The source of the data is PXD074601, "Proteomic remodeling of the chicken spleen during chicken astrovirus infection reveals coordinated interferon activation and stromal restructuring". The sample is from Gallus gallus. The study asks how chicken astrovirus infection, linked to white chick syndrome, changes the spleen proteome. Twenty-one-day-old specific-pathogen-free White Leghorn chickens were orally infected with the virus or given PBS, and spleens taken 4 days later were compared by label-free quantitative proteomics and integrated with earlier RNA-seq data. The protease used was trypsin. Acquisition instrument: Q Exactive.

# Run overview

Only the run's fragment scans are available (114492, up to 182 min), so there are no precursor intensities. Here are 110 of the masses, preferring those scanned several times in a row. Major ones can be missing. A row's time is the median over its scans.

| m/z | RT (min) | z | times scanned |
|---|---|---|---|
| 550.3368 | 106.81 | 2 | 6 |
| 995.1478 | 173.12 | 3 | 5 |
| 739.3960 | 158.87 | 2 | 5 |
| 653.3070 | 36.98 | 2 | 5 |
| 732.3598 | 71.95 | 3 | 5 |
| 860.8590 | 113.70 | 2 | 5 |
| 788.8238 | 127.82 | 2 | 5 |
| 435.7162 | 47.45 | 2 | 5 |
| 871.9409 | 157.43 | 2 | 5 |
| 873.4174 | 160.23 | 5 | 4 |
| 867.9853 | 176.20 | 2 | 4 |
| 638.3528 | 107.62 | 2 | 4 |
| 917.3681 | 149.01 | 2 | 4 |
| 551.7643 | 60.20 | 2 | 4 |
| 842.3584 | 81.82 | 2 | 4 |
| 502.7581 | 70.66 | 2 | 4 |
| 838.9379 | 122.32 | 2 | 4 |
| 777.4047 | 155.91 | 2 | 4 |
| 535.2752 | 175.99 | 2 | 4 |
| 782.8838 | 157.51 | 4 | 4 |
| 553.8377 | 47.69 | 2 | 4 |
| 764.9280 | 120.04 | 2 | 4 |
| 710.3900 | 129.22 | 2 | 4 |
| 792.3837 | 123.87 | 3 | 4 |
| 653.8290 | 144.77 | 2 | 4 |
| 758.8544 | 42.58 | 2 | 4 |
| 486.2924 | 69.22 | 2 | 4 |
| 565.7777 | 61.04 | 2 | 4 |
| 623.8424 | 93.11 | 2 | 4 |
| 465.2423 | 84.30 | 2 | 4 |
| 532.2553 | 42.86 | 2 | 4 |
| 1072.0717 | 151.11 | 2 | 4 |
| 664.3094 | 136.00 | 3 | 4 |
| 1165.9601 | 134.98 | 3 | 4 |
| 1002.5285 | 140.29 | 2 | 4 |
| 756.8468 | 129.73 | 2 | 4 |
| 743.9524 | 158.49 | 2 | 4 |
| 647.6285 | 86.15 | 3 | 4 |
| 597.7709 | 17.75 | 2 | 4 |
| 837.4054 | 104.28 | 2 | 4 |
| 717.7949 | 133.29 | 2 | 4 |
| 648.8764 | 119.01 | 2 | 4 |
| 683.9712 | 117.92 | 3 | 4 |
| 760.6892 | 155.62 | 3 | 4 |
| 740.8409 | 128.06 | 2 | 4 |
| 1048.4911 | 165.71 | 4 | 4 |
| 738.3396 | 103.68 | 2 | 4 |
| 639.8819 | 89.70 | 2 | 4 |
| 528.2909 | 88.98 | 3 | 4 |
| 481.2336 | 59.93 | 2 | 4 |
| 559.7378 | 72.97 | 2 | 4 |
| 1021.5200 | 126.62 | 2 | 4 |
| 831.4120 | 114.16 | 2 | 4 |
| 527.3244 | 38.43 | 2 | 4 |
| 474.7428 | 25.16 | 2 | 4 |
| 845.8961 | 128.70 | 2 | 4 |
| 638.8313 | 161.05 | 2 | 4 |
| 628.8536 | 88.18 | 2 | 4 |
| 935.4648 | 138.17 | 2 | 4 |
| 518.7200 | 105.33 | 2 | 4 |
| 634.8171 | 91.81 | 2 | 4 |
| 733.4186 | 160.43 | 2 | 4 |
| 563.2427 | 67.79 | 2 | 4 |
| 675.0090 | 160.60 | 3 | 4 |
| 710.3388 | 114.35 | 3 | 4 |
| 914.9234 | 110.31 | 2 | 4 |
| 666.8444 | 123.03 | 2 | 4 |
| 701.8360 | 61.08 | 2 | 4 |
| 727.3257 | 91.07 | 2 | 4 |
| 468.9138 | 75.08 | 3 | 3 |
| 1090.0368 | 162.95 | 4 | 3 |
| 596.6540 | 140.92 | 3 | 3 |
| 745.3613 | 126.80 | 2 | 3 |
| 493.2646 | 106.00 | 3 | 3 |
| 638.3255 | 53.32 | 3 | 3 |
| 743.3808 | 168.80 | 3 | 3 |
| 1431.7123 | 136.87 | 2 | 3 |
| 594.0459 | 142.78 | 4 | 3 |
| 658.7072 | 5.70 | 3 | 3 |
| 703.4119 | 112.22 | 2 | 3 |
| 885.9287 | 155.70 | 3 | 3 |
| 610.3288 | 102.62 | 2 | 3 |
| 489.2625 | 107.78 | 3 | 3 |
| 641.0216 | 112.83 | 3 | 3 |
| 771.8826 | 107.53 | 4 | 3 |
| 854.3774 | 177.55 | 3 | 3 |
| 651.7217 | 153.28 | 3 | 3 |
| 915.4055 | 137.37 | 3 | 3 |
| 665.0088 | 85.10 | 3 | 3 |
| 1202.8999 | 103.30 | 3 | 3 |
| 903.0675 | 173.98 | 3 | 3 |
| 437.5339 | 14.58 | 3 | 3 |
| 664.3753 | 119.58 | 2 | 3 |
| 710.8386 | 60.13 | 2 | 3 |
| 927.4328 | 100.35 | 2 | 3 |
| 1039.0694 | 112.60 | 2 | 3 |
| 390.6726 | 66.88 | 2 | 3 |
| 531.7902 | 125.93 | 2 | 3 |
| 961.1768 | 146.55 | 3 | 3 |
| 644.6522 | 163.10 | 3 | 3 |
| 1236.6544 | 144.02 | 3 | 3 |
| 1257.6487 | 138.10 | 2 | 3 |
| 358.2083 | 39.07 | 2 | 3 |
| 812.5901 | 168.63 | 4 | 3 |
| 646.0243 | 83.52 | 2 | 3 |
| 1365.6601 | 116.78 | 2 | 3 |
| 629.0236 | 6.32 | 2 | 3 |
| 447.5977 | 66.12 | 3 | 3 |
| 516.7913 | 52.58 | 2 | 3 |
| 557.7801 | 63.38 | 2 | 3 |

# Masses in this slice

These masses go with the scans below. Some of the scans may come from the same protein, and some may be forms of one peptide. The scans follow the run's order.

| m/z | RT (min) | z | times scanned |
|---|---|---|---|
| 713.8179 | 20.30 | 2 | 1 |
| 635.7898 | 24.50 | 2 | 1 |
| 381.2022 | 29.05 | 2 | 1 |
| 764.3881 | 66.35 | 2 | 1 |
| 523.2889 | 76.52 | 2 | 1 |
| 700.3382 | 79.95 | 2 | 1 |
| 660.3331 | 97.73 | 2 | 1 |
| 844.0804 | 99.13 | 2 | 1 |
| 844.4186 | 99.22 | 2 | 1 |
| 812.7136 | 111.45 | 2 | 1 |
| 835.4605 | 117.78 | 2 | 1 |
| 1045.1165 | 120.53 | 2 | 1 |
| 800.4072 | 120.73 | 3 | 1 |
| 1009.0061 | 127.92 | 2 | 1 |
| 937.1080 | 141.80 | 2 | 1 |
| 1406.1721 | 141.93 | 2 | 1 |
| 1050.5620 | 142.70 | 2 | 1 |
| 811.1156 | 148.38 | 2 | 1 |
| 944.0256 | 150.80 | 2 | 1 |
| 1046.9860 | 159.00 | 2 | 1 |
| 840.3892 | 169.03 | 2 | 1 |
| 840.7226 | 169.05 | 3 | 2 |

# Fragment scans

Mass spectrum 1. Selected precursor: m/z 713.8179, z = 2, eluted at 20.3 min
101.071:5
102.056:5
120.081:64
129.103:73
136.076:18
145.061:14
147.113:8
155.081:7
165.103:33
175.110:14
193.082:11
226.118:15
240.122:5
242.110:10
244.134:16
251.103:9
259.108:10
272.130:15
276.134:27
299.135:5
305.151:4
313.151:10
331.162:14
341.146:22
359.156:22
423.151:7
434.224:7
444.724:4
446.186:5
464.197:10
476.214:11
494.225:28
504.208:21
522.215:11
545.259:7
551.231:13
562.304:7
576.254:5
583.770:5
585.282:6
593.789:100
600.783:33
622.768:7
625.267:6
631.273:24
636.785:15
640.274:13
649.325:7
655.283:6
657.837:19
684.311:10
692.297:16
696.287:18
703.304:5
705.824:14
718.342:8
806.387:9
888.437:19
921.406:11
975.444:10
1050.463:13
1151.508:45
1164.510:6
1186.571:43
Ions assigned: {"immonium Q": 101.07, "immonium E": 102.06, "immonium F": 120.08, "y(1)-H2O": 129.10, "y(1)": 147.11, "b(2)-NH3": 259.11, "b(2)": 276.13, "QTE-H2O internal": 341.15, "QTE internal": 359.16, "y(4)": 434.22, "b(10)++": 576.25, "y(11)-H2O++": 631.27, "y(11)++": 640.27, "y(7)": 806.39, "y(8)": 921.41, "y(9)": 1050.46, "b(10)": 1151.51}
Best candidate: FQTEDDEKTGEK (confidence 0.99)

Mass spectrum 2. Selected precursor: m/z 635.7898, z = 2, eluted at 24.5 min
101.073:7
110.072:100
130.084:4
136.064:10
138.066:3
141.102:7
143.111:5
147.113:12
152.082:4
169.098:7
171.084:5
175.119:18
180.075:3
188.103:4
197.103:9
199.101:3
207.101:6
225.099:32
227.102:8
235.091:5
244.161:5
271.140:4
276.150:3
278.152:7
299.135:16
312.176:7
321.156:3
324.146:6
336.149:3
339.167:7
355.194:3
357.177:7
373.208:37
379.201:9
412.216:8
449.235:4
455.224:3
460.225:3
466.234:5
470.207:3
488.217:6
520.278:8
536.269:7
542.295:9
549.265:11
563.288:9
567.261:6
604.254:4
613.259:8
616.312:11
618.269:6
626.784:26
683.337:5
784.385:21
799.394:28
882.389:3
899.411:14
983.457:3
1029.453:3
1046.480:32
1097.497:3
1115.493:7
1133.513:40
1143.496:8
Ions assigned: {"immonium H": 110.07, "y(1)": 175.12, "a(2)": 197.10, "b(2)": 225.10, "y(2)": 312.18, "y(3)": 449.24, "y(4)": 536.27, "y(9)++": 567.26, "precursor-H2O++": 626.78, "y(5)": 683.34, "y(6)": 784.39, "y(7)-NH3": 882.39, "y(7)": 899.41, "y(8)-NH3": 1029.45, "y(8)": 1046.48, "y(9)-H2O": 1115.49, "y(9)": 1133.51}
Best candidate: HSFDTFSHHR (confidence 0.99)

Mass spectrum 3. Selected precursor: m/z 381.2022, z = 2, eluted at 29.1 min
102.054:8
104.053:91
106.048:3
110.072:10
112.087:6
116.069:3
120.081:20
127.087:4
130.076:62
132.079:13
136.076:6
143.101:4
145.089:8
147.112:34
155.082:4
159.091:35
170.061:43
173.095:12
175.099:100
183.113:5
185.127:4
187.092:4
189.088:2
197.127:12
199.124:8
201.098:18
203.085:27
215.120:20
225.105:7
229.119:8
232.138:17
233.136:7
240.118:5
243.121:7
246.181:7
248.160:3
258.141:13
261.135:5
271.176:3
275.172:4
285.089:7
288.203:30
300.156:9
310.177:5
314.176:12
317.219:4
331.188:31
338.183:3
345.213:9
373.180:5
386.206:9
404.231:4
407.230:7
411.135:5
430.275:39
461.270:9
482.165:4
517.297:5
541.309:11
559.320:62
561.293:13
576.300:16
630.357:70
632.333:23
Ions assigned: {"immonium E": 102.05, "immonium M": 104.05, "immonium R-NH3": 112.09, "b(2)": 203.09, "y(2)": 232.14, "AEV internal": 300.16, "y(3)-NH3": 314.18, "y(4)": 430.28, "y(5)-H2O": 541.31, "y(5)": 559.32, "y(6)": 630.36}
Best candidate: MAEVVGR (confidence 0.90)

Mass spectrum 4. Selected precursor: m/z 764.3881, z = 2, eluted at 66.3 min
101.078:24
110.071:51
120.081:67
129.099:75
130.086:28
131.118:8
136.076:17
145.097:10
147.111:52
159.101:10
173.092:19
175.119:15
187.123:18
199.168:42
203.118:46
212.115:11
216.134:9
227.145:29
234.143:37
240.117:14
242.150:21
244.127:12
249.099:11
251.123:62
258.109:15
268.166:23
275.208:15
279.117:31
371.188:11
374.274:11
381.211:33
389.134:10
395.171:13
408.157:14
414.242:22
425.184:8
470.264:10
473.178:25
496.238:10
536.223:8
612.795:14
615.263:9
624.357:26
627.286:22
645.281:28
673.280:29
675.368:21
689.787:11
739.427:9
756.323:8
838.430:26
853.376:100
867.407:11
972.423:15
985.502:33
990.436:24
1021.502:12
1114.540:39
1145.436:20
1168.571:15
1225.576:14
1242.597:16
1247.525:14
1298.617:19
Ions assigned: {"immonium F": 120.08, "y(1)-NH3": 130.09, "immonium Y": 136.08, "a(2)": 145.10, "y(1)": 147.11, "b(2)": 173.09, "b(3)-H2O": 268.17, "y(2)": 275.21, "y(3)": 374.27, "y(10)-H2O++": 612.80, "y(6)": 675.37, "y(7)": 838.43, "y(8)": 985.50, "y(9)": 1114.54, "y(10)-NH3": 1225.58, "y(10)": 1242.60}
Best candidate: ATLQEFYGEDVKK (confidence 0.99)
Looks chimeric with: FMEQHPEMDFSK, 2+, precursor 763.33. Ions: y(2) 234.14, b(2) 279.12, y(3) 381.21, b(3) 408.16, y(4) 496.24, b(5) 673.28, y(6) 756.32, y(7) 853.38, y(8) 990.44, b(9) 1145.44

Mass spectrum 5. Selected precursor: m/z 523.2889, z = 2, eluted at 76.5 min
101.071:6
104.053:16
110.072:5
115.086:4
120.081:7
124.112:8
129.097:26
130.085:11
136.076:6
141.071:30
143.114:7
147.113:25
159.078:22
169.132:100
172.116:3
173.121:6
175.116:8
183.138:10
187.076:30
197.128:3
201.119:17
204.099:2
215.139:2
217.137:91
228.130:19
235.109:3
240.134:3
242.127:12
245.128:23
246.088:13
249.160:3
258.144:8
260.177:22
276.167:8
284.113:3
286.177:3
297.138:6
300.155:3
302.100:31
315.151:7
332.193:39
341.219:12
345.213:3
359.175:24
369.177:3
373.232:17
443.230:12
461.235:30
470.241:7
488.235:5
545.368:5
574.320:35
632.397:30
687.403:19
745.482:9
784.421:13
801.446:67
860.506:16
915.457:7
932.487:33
Ions assigned: {"immonium Q": 101.07, "immonium M": 104.05, "y(1)-NH3": 130.09, "y(1)": 147.11, "a(2)": 217.14, "y(2)-NH3": 258.14, "LEG internal": 300.16, "y(3)": 332.19, "NLL internal": 341.22, "b(3)": 359.18, "y(4)": 461.24, "y(5)": 574.32, "y(6)": 687.40, "y(7)-NH3": 784.42, "y(7)": 801.45, "y(8)-NH3": 915.46, "y(8)": 932.49}
Best candidate: IMNLLEGQK (confidence 0.99)
Looks chimeric with: ADDLSTAILK, 2+, precursor 523.79. Ions: b(3) 302.10, y(5) 545.37, y(6) 632.40, y(7) 745.48, y(8) 860.51

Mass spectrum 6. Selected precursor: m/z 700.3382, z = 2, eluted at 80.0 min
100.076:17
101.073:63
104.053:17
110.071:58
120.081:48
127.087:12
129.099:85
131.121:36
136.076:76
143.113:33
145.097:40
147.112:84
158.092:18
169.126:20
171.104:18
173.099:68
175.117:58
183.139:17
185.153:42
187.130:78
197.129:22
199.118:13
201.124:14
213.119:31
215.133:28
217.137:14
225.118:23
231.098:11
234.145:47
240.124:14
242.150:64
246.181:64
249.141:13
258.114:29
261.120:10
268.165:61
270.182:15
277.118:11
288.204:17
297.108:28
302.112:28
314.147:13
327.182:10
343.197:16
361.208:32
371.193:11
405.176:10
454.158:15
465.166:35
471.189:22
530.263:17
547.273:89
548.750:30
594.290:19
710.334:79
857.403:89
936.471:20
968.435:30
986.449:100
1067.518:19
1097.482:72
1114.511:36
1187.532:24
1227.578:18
Against scan 4, the neutral mass is about 128.10 Da lighter. Shared peaks include that scan's y(1). Shifted by that mass: scan 4's y(3) to 246.18 (y(2) here), y(6) to 547.27 (y(5) here), y(7) to 710.33 (y(6) here), y(8) to 857.40 (y(7) here), y(9) to 986.45 (y(8) here).
Ions assigned: {"immonium F": 120.08, "immonium Y": 136.08, "a(2)": 145.10, "y(1)": 147.11, "LQ internal": 242.15, "y(2)": 246.18, "b(3)-H2O": 268.17, "EF internal": 277.12, "y(3)-H2O": 343.20, "y(3)": 361.21, "LQE internal": 371.19, "QEF internal": 405.18, "y(5)": 547.27, "y(9)-H2O++": 548.75, "y(6)": 710.33, "y(7)": 857.40, "y(8)-H2O": 968.44, "y(8)": 986.45, "y(9)-NH3": 1097.48, "y(9)": 1114.51, "y(10)": 1227.58}
Best candidate: ATLQEFYGEDVK (confidence 0.99)

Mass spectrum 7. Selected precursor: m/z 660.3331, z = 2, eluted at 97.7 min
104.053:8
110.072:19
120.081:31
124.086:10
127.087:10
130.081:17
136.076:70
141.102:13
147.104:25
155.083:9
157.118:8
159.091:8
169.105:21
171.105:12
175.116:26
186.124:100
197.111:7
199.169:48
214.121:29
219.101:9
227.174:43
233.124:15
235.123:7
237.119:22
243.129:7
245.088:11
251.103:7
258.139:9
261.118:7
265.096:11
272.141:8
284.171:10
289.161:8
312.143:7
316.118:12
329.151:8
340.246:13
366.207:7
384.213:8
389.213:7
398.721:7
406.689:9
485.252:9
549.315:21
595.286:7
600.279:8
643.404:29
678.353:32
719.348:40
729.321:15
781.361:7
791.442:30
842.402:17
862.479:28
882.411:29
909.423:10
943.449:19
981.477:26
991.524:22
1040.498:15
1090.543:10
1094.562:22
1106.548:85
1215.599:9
Ions assigned: {"immonium F": 120.08, "y(1)": 175.12, "a(2)": 186.12, "b(2)": 214.12, "y(2)-NH3": 272.14, "y(2)": 289.16, "b(3)": 329.15, "y(4)": 549.32, "y(5)": 678.35, "y(6)": 791.44, "y(7)": 862.48, "y(8)": 991.52, "y(9)": 1106.55}
Best candidate: NVDEAIEFINR (confidence 0.99)

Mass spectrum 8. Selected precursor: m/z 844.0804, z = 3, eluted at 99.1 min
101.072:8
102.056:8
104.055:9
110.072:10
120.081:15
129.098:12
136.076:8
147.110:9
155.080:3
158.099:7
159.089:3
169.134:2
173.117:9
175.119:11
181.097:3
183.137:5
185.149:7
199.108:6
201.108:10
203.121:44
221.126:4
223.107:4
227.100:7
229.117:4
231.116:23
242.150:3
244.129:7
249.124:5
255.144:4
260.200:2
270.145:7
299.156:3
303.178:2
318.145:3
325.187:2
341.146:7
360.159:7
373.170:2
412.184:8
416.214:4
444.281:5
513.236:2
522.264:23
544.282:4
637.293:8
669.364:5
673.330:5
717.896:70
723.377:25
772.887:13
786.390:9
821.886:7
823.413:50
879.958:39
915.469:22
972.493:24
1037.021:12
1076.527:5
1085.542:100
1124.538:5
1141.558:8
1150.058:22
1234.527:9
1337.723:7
Ions assigned: {"immonium E": 102.06, "immonium M": 104.06, "immonium Y": 136.08, "y(1)": 175.12, "TP-H2O internal": 181.10, "TP internal": 199.11, "a(2)": 203.12, "VE internal": 229.12, "b(2)": 231.12, "y(2)-NH3": 255.14, "PEN internal": 341.15, "b(3)": 360.16, "PENA internal": 412.18, "y(4)": 522.26, "y(5)": 637.29, "y(13)++": 772.89, "y(14)++": 823.41, "y(15)++": 879.96, "y(16)++": 915.47, "y(17)++": 972.49, "y(18)++": 1037.02, "y(19)-H2O++": 1076.53, "y(19)++": 1085.54, "y(20)-NH3++": 1141.56, "y(20)++": 1150.06}
Best candidate: MVEPENAITVTPLRPEDDYSPR selected as M+1 (confidence 0.99)

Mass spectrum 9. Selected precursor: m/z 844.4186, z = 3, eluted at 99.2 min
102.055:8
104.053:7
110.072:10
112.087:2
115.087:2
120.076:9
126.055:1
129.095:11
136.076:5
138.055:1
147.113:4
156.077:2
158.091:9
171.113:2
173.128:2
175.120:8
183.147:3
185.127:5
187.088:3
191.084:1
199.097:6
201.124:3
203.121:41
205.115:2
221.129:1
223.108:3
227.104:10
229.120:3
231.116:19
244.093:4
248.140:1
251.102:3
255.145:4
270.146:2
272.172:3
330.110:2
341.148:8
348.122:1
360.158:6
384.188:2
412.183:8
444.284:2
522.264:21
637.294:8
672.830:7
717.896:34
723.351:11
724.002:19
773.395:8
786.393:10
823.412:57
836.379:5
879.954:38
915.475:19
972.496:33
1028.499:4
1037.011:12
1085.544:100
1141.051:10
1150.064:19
Ions assigned: {"immonium E": 102.06, "immonium M": 104.05, "immonium R-NH3": 112.09, "immonium Y": 136.08, "y(1)-NH3": 158.09, "TV-CO internal": 173.13, "y(1)": 175.12, "AI internal": 185.13, "TV internal": 201.12, "a(2)": 203.12, "YS-CO internal": 223.11, "EP internal": 227.10, "VE internal": 229.12, "b(2)": 231.12, "EN internal": 244.09, "YS internal": 251.10, "y(2)-NH3": 255.15, "y(2)": 272.17, "PEN internal": 341.15, "b(3)": 360.16, "PENA internal": 412.18, "y(4)": 522.26, "y(5)": 637.29, "y(11)++": 672.83, "y(12)++": 723.35, "y(14)++": 823.41, "y(15)++": 879.95, "y(16)++": 915.48, "y(17)++": 972.50, "y(18)-NH3++": 1028.50, "y(18)++": 1037.01, "y(19)++": 1085.54, "y(20)-H2O++": 1141.05, "y(20)++": 1150.06}
Best candidate: MVEPENAITVTPLRPEDDYSPR selected as M+2 (confidence 0.99)

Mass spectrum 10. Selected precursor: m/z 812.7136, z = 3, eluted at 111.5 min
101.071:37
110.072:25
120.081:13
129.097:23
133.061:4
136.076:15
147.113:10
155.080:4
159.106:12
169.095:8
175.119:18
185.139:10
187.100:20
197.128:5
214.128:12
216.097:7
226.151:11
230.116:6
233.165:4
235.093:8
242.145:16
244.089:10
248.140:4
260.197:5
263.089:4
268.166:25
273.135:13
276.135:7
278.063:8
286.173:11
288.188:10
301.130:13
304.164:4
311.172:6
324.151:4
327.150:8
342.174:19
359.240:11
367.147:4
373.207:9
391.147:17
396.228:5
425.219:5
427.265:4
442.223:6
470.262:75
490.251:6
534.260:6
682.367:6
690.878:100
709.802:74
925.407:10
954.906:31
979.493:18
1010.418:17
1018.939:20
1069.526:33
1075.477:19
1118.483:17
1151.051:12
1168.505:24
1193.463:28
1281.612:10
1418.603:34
Ions assigned: {"immonium Q": 101.07, "immonium F": 120.08, "b(2)-H2O": 169.10, "y(1)": 175.12, "SGA internal": 216.10, "b(3)-H2O": 268.17, "b(3)": 286.17, "y(2)": 304.16, "y(13)++": 709.80, "y(17)++": 954.91, "y(18)-NH3++": 1010.42, "y(18)++": 1018.94, "y(19)++": 1075.48, "y(11)": 1193.46, "y(13)": 1418.60}
Best candidate: VSVIQFLDDPKGDDEEESGAER selected as M+1 (confidence 0.90)

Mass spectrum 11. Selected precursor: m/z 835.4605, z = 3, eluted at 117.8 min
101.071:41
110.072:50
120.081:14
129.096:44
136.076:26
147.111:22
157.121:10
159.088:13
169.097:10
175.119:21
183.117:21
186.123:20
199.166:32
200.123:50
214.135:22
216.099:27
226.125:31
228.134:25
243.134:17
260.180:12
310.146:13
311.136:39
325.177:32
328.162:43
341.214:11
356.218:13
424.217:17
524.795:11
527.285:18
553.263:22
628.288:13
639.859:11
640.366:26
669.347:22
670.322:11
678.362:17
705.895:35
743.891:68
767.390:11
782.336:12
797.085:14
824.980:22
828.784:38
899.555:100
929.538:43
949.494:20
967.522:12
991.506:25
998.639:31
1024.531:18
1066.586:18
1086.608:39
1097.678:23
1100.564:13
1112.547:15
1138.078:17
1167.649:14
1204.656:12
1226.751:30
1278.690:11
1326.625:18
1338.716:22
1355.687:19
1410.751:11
Ions assigned: {"immonium Q": 101.07, "immonium H": 110.07, "y(1)": 175.12, "b(3)": 356.22, "y(9)-H2O++": 524.80, "y(12)-H2O++": 669.35, "y(12)++": 678.36, "precursor-H2O+++": 828.78, "y(8)": 929.54, "y(17)++": 967.52, "y(18)++": 1024.53, "y(9)": 1066.59, "y(10)": 1167.65, "b(11)": 1204.66, "y(12)": 1355.69}
Best candidate: ILEVNHQSLLGMTHTEAVQILR selected as M+2 (confidence 0.90)

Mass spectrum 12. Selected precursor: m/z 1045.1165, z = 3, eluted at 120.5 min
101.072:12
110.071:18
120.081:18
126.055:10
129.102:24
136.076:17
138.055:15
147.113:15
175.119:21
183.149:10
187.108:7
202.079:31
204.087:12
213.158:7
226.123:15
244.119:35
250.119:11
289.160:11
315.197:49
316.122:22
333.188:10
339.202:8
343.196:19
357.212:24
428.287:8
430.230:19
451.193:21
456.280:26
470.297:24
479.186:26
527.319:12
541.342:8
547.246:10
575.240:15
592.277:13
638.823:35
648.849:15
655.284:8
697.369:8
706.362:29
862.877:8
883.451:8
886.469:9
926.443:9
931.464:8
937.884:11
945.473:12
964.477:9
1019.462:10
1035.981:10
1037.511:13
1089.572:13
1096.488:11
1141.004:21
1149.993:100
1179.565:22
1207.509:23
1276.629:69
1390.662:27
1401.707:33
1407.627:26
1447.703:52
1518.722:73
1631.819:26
Ions assigned: {"immonium H": 110.07, "immonium Y": 136.08, "y(1)": 175.12, "b(2)": 202.08, "b(3)": 316.12, "y(3)": 333.19, "AISA internal": 343.20, "a(4)": 451.19, "b(4)": 479.19, "b(5)-NH3": 575.24, "b(5)": 592.28, "y(12)++": 638.82, "y(16)++": 862.88, "y(9)": 945.47, "y(21)-H2O++": 1141.00, "y(21)++": 1149.99, "y(11)": 1179.57, "y(22)++": 1207.51, "y(12)": 1276.63, "y(13)": 1390.66}
Best candidate: SNNYLQDPLSQC(mmts)QGC(mmts)NPPHNAENAISAR (confidence 0.90)

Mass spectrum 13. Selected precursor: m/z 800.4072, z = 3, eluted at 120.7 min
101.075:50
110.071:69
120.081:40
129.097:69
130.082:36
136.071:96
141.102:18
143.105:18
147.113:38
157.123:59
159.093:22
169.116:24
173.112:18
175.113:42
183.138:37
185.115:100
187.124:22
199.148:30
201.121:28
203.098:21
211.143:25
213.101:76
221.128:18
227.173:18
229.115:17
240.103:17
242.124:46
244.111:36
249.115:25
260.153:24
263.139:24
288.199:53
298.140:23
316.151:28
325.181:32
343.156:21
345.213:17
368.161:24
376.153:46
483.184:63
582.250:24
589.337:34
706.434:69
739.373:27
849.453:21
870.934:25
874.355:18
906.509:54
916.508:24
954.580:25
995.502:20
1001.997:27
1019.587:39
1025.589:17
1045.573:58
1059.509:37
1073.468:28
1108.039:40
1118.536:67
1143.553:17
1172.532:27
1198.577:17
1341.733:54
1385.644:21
Ions assigned: {"immonium H": 110.07, "y(1)": 147.11, "y(15)++": 870.93, "y(8)": 916.51, "y(17)++": 1002.00, "y(18)++": 1059.51, "y(19)++": 1108.04, "b(20)-NH3++": 1118.54, "y(20)++": 1143.55, "y(12)": 1341.73}
Best candidate: IAPDYVLC(mmts)HPSIQSQVVENIK (confidence 0.90)

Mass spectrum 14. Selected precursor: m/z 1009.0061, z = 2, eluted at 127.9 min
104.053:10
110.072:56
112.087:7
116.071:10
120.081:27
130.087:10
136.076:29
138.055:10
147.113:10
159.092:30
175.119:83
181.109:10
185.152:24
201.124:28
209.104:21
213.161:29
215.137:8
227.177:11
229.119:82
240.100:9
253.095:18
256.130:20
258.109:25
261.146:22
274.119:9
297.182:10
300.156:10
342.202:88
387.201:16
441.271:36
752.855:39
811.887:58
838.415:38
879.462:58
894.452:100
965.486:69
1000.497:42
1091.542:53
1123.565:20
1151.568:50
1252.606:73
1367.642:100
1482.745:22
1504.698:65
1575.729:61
Ions assigned: {"immonium M": 104.05, "immonium H": 110.07, "immonium R-NH3": 112.09, "immonium Y": 136.08, "immonium W": 159.09, "y(1)": 175.12, "AH-CO internal": 181.11, "a(2)": 201.12, "AH internal": 209.10, "LV internal": 213.16, "LL internal": 227.18, "b(2)": 229.12, "HD internal": 253.10, "b(3)": 342.20, "b(4)": 441.27, "y(12)++": 752.86, "y(7)": 894.45, "y(8)": 965.49, "y(9)": 1151.57, "y(10)": 1252.61, "y(11)": 1367.64, "y(12)": 1504.70, "y(13)": 1575.73}
Best candidate: DLLVAHDTWAPYQSMLR selected as M+1 (confidence 0.99)

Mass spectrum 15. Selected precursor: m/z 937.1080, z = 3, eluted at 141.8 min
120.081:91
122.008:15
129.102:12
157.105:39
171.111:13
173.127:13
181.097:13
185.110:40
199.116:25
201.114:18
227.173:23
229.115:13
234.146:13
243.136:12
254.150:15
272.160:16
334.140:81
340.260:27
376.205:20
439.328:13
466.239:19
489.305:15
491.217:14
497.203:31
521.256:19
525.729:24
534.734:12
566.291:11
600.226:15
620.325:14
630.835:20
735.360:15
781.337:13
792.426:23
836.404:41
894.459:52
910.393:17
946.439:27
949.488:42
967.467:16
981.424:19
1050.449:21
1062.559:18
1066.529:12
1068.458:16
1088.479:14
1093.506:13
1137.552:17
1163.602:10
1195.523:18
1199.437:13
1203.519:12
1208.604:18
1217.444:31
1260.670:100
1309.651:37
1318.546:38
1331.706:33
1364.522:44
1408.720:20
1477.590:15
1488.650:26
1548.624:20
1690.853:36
Ions assigned: {"immonium F": 120.08, "y(1)-H2O": 129.10, "IL internal": 227.17, "y(2)": 234.15, "y(9)-H2O++": 466.24, "b(10)++": 491.22, "y(5)": 521.26, "b(11)-H2O++": 525.73, "b(11)++": 534.73, "b(12)-H2O++": 600.23, "y(6)": 620.33, "y(12)++": 630.84, "y(7)": 735.36, "b(8)": 781.34, "y(8)": 836.40, "b(9)": 910.39, "y(9)": 949.49, "b(10)": 981.42, "b(11)-H2O": 1050.45, "y(10)": 1062.56, "b(11)": 1068.46, "y(11)": 1163.60, "b(12)-H2O": 1199.44, "b(12)": 1217.44, "y(12)": 1260.67, "y(13)": 1331.71, "b(13)": 1364.52, "b(14)": 1477.59, "b(15)": 1548.62}
Best candidate: IAHGGETDEASC(mmts)FIAPTILTDVSAESK selected as M+1 (confidence 0.99)

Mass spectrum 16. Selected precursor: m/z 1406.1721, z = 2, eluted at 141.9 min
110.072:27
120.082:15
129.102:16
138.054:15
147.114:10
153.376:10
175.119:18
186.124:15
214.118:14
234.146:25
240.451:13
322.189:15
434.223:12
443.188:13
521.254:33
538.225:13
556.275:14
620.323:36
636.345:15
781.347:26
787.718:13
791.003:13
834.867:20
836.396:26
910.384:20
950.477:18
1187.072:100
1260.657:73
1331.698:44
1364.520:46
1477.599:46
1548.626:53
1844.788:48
Ions assigned: {"immonium H": 110.07, "immonium F": 120.08, "y(1)-H2O": 129.10, "y(1)": 147.11, "y(2)": 234.15, "b(3)": 322.19, "y(4)": 434.22, "y(5)": 521.25, "y(6)": 620.32, "b(8)": 781.35, "y(8)": 836.40, "b(9)": 910.38, "y(12)": 1260.66, "y(13)": 1331.70, "b(13)": 1364.52, "b(14)": 1477.60, "b(15)": 1548.63}
Best candidate: IAHGGETDEASC(mmts)FIAPTILTDVSAESK selected as M+3 (confidence 0.90)

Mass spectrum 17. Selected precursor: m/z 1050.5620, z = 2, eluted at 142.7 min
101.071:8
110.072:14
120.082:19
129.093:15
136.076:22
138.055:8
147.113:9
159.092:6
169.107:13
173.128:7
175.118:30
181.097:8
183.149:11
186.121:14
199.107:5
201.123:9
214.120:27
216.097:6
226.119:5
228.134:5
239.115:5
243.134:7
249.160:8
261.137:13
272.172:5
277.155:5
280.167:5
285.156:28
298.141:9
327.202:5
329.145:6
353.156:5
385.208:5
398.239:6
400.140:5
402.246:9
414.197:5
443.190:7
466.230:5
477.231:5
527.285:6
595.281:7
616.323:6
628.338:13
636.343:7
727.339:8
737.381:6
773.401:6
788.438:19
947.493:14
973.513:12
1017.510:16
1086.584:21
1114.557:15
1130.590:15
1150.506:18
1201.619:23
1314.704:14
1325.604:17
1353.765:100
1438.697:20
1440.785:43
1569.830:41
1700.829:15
Ions assigned: {"immonium F": 120.08, "y(1)": 175.12, "a(3)": 186.12, "b(3)": 214.12, "GIG internal": 228.13, "IE internal": 243.13, "b(4)": 285.16, "AAAI internal": 327.20, "AAIE internal": 385.21, "b(5)": 398.24, "y(4)": 402.25, "b(6)": 527.29, "b(8)-H2O": 727.34, "y(8)": 788.44, "y(10)": 973.51, "y(11)": 1086.58, "y(14)": 1353.77, "y(15)": 1440.79}
Best candidate: AAAAIEMSPGIIANPFAAGIGR selected as M+2 (confidence 0.99)

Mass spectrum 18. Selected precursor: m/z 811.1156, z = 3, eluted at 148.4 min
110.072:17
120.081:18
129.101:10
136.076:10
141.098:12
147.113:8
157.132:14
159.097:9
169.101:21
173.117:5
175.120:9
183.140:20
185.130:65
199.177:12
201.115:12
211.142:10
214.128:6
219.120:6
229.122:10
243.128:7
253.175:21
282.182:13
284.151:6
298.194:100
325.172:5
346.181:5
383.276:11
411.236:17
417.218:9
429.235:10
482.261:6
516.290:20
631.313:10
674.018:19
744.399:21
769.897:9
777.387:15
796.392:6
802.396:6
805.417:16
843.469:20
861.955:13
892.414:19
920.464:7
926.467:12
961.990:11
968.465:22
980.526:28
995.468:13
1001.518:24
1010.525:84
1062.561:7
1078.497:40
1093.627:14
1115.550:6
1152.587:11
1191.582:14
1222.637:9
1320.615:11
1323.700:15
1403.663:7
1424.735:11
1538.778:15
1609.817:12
Ions assigned: {"immonium H": 110.07, "a(2)": 157.13, "y(1)": 175.12, "b(2)": 185.13, "LP internal": 211.14, "LPA internal": 282.18, "y(3)": 346.18, "y(4)": 417.22, "y(9)-NH3++": 482.26, "y(5)": 516.29, "y(6)": 631.31, "y(7)": 744.40, "y(14)++": 769.90, "y(15)++": 805.42, "y(8)": 843.47, "y(16)++": 861.96, "y(17)++": 926.47, "y(18)++": 961.99, "y(9)": 980.53, "y(19)-H2O++": 1001.52, "y(19)++": 1010.53, "y(10)": 1093.63, "y(11)": 1222.64, "y(12)": 1323.70, "y(13)": 1424.74, "y(14)": 1538.78, "y(15)": 1609.82}
Best candidate: LALLPAELANTTELHVLDVAGNR selected as M+1 (confidence 0.99)

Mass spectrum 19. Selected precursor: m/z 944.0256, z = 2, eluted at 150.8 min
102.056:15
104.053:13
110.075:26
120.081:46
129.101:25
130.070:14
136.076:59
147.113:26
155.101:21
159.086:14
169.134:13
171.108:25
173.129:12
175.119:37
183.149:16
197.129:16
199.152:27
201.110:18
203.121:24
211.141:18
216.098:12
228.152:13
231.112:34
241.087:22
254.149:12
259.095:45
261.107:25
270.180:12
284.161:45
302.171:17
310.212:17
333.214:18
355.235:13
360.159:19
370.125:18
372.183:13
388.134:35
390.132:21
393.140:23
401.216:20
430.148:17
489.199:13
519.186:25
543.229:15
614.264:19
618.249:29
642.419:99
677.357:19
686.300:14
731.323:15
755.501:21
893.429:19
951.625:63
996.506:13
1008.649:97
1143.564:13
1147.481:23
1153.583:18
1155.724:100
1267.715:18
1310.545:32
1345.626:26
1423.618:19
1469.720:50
Ions assigned: {"immonium E": 102.06, "immonium M": 104.05, "immonium F": 120.08, "y(1)-H2O": 129.10, "y(1)": 147.11, "a(2)": 203.12, "b(2)": 231.11, "GPV internal": 254.15, "PVL internal": 310.21, "y(3)": 333.21, "b(3)": 360.16, "EEE-H2O internal": 370.13, "EEE internal": 388.13, "MEE internal": 390.13, "FGPV internal": 401.22, "b(4)": 489.20, "b(5)": 618.25, "y(6)": 642.42, "b(6)": 731.32, "y(7)": 755.50, "y(9)": 951.63, "y(10)": 1008.65, "y(11)": 1155.72}
Best candidate: VMEEEIFGPVLPIVSVK selected as M+1 (confidence 0.99)

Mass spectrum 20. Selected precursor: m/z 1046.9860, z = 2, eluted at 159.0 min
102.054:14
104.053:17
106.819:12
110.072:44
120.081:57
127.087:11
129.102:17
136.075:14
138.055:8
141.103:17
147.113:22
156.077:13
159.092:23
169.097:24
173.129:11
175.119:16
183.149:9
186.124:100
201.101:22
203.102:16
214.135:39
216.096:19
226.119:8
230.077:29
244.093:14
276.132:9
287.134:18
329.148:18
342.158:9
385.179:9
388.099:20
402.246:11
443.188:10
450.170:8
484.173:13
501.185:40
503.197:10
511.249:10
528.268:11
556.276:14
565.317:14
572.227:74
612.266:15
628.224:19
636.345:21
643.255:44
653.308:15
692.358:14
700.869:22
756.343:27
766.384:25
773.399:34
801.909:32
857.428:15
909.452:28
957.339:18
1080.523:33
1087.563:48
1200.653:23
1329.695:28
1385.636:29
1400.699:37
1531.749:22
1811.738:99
Ions assigned: no assignments
Best candidate: no reliable match

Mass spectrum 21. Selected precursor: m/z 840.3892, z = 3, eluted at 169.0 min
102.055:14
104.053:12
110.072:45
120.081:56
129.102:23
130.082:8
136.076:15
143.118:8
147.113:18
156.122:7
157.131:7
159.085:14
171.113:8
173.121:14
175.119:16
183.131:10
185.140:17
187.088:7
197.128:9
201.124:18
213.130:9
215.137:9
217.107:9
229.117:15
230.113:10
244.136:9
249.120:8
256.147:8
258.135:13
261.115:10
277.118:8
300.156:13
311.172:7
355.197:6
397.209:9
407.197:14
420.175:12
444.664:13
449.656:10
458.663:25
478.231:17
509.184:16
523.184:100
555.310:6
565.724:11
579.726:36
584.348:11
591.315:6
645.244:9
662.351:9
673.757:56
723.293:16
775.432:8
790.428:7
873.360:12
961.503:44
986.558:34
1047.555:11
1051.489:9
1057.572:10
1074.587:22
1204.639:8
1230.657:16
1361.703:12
Ions assigned: {"immonium E": 102.06, "immonium M": 104.05, "immonium H": 110.07, "y(1)-H2O": 129.10, "immonium Y": 136.08, "LG-CO internal": 143.12, "y(1)": 147.11, "LG internal": 171.11, "LGE internal": 300.16, "y(3)": 407.20, "b(8)-H2O++": 449.66, "b(8)++": 458.66, "y(4)": 478.23, "b(9)++": 523.18, "b(10)++": 579.73, "y(5)": 591.32, "b(11)++": 645.24, "y(6)": 662.35, "b(12)++": 673.76, "b(13)++": 723.29, "y(7)": 775.43, "y(9)": 961.50, "y(10)-NH3": 1057.57, "y(10)": 1074.59, "y(13)": 1361.70}
Best candidate: C(mmts)GHNAYSHEIMGVLGELALAMEK (confidence 0.99)

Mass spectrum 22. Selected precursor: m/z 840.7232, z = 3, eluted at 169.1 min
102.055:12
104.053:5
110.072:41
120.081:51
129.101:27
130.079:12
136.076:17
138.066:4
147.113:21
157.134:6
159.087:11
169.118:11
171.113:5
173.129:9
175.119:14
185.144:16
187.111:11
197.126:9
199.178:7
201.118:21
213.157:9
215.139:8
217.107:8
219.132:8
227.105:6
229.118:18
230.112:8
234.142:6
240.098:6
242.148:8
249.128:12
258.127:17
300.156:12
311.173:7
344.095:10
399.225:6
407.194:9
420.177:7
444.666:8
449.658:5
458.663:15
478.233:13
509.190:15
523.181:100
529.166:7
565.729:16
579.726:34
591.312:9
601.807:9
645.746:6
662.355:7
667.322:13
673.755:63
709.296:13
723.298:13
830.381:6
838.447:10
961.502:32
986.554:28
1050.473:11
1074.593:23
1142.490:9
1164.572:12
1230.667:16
Ions assigned: {"immonium E": 102.06, "immonium M": 104.05, "immonium H": 110.07, "y(1)-H2O": 129.10, "immonium Y": 136.08, "y(1)": 147.11, "LG internal": 171.11, "LGE internal": 300.16, "VLGE internal": 399.23, "y(3)": 407.19, "b(8)-H2O++": 449.66, "b(8)++": 458.66, "y(4)": 478.23, "b(9)++": 523.18, "b(5)": 529.17, "b(10)++": 579.73, "y(5)": 591.31, "y(6)": 662.36, "b(12)++": 673.76, "b(13)++": 723.30, "y(9)": 961.50, "y(10)": 1074.59, "y(12)": 1230.67}
Best candidate: C(mmts)GHNAYSHEIMGVLGELALAMEK selected as M+1 (confidence 0.99)

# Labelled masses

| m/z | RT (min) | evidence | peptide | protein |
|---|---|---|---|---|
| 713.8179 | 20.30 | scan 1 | FQTEDDEKTGEK | SCRIB |
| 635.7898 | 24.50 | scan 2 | HSFDTFSHHR | ALDH3A2 |
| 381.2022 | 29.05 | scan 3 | MAEVVGR | ALDH3A2 |
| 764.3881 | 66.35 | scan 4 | ATLQEFYGEDVKK | ALDH3A2 |
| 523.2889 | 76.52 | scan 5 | IMNLLEGQK | ALDH3A2 |
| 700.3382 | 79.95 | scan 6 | ATLQEFYGEDVK | ALDH3A2 |
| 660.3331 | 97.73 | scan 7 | NVDEAIEFINR | ALDH3A2 |
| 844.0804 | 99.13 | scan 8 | MVEPENAITVTPLRPEDDYSPR selected as M+1 | SCRIB |
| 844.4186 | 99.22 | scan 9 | MVEPENAITVTPLRPEDDYSPR selected as M+2 | SCRIB |
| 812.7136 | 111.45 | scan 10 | VSVIQFLDDPKGDDEEESGAER selected as M+1 | SCRIB |
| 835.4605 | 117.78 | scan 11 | ILEVNHQSLLGMTHTEAVQILR selected as M+2 | SCRIB |
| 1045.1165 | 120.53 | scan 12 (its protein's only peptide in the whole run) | SNNYLQDPLSQC(mmts)QGC(mmts)NPPHNAENAISAR | PLBD2 (rests on one peptide) |
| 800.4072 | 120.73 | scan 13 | IAPDYVLC(mmts)HPSIQSQVVENIK | ALDH3A2 |
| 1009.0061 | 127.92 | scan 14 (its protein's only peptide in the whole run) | DLLVAHDTWAPYQSMLR selected as M+1 | PLBD2 (rests on one peptide) |
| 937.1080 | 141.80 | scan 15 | IAHGGETDEASC(mmts)FIAPTILTDVSAESK selected as M+1 | ALDH3A2 |
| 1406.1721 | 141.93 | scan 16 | IAHGGETDEASC(mmts)FIAPTILTDVSAESK selected as M+3 | ALDH3A2 |
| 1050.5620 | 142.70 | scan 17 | AAAAIEMSPGIIANPFAAGIGR selected as M+2 | SCRIB |
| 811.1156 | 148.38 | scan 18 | LALLPAELANTTELHVLDVAGNR selected as M+1 | SCRIB |
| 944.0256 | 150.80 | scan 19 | VMEEEIFGPVLPIVSVK selected as M+1 | ALDH3A2 |
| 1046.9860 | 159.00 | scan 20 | unknown | - |
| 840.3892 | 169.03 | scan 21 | C(mmts)GHNAYSHEIMGVLGELALAMEK | ALDH3A2 |
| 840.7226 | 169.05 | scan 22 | C(mmts)GHNAYSHEIMGVLGELALAMEK selected as M+1 | ALDH3A2 |

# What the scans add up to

- Scans 1, 8, 9, 10, 11, 17 and 18: 6 peptides of Protein scribble homolog (SCRIB, A0A8V0XTC7). These scans cover residues 348-370, 399-410, 445-466, 804-825, 1142-1163 and 1181-1202 of its 1894 residues.
- Scans 2, 3, 4, 5, 6, 7, 13, 15, 16, 19, 21 and 22: 10 peptides of Aldehyde dehydrogenase (ALDH3A2, A0A8V1AKL9). These scans cover residues 4-10, 55-77, 245-278, 294-357 and 417-426 of its 512 residues.
- Scans 12 and 14: 2 peptides of Phospholipase B-like (PLBD2, F1P0Z3). These scans cover residues 225-241 and 449-476 of its 557 residues.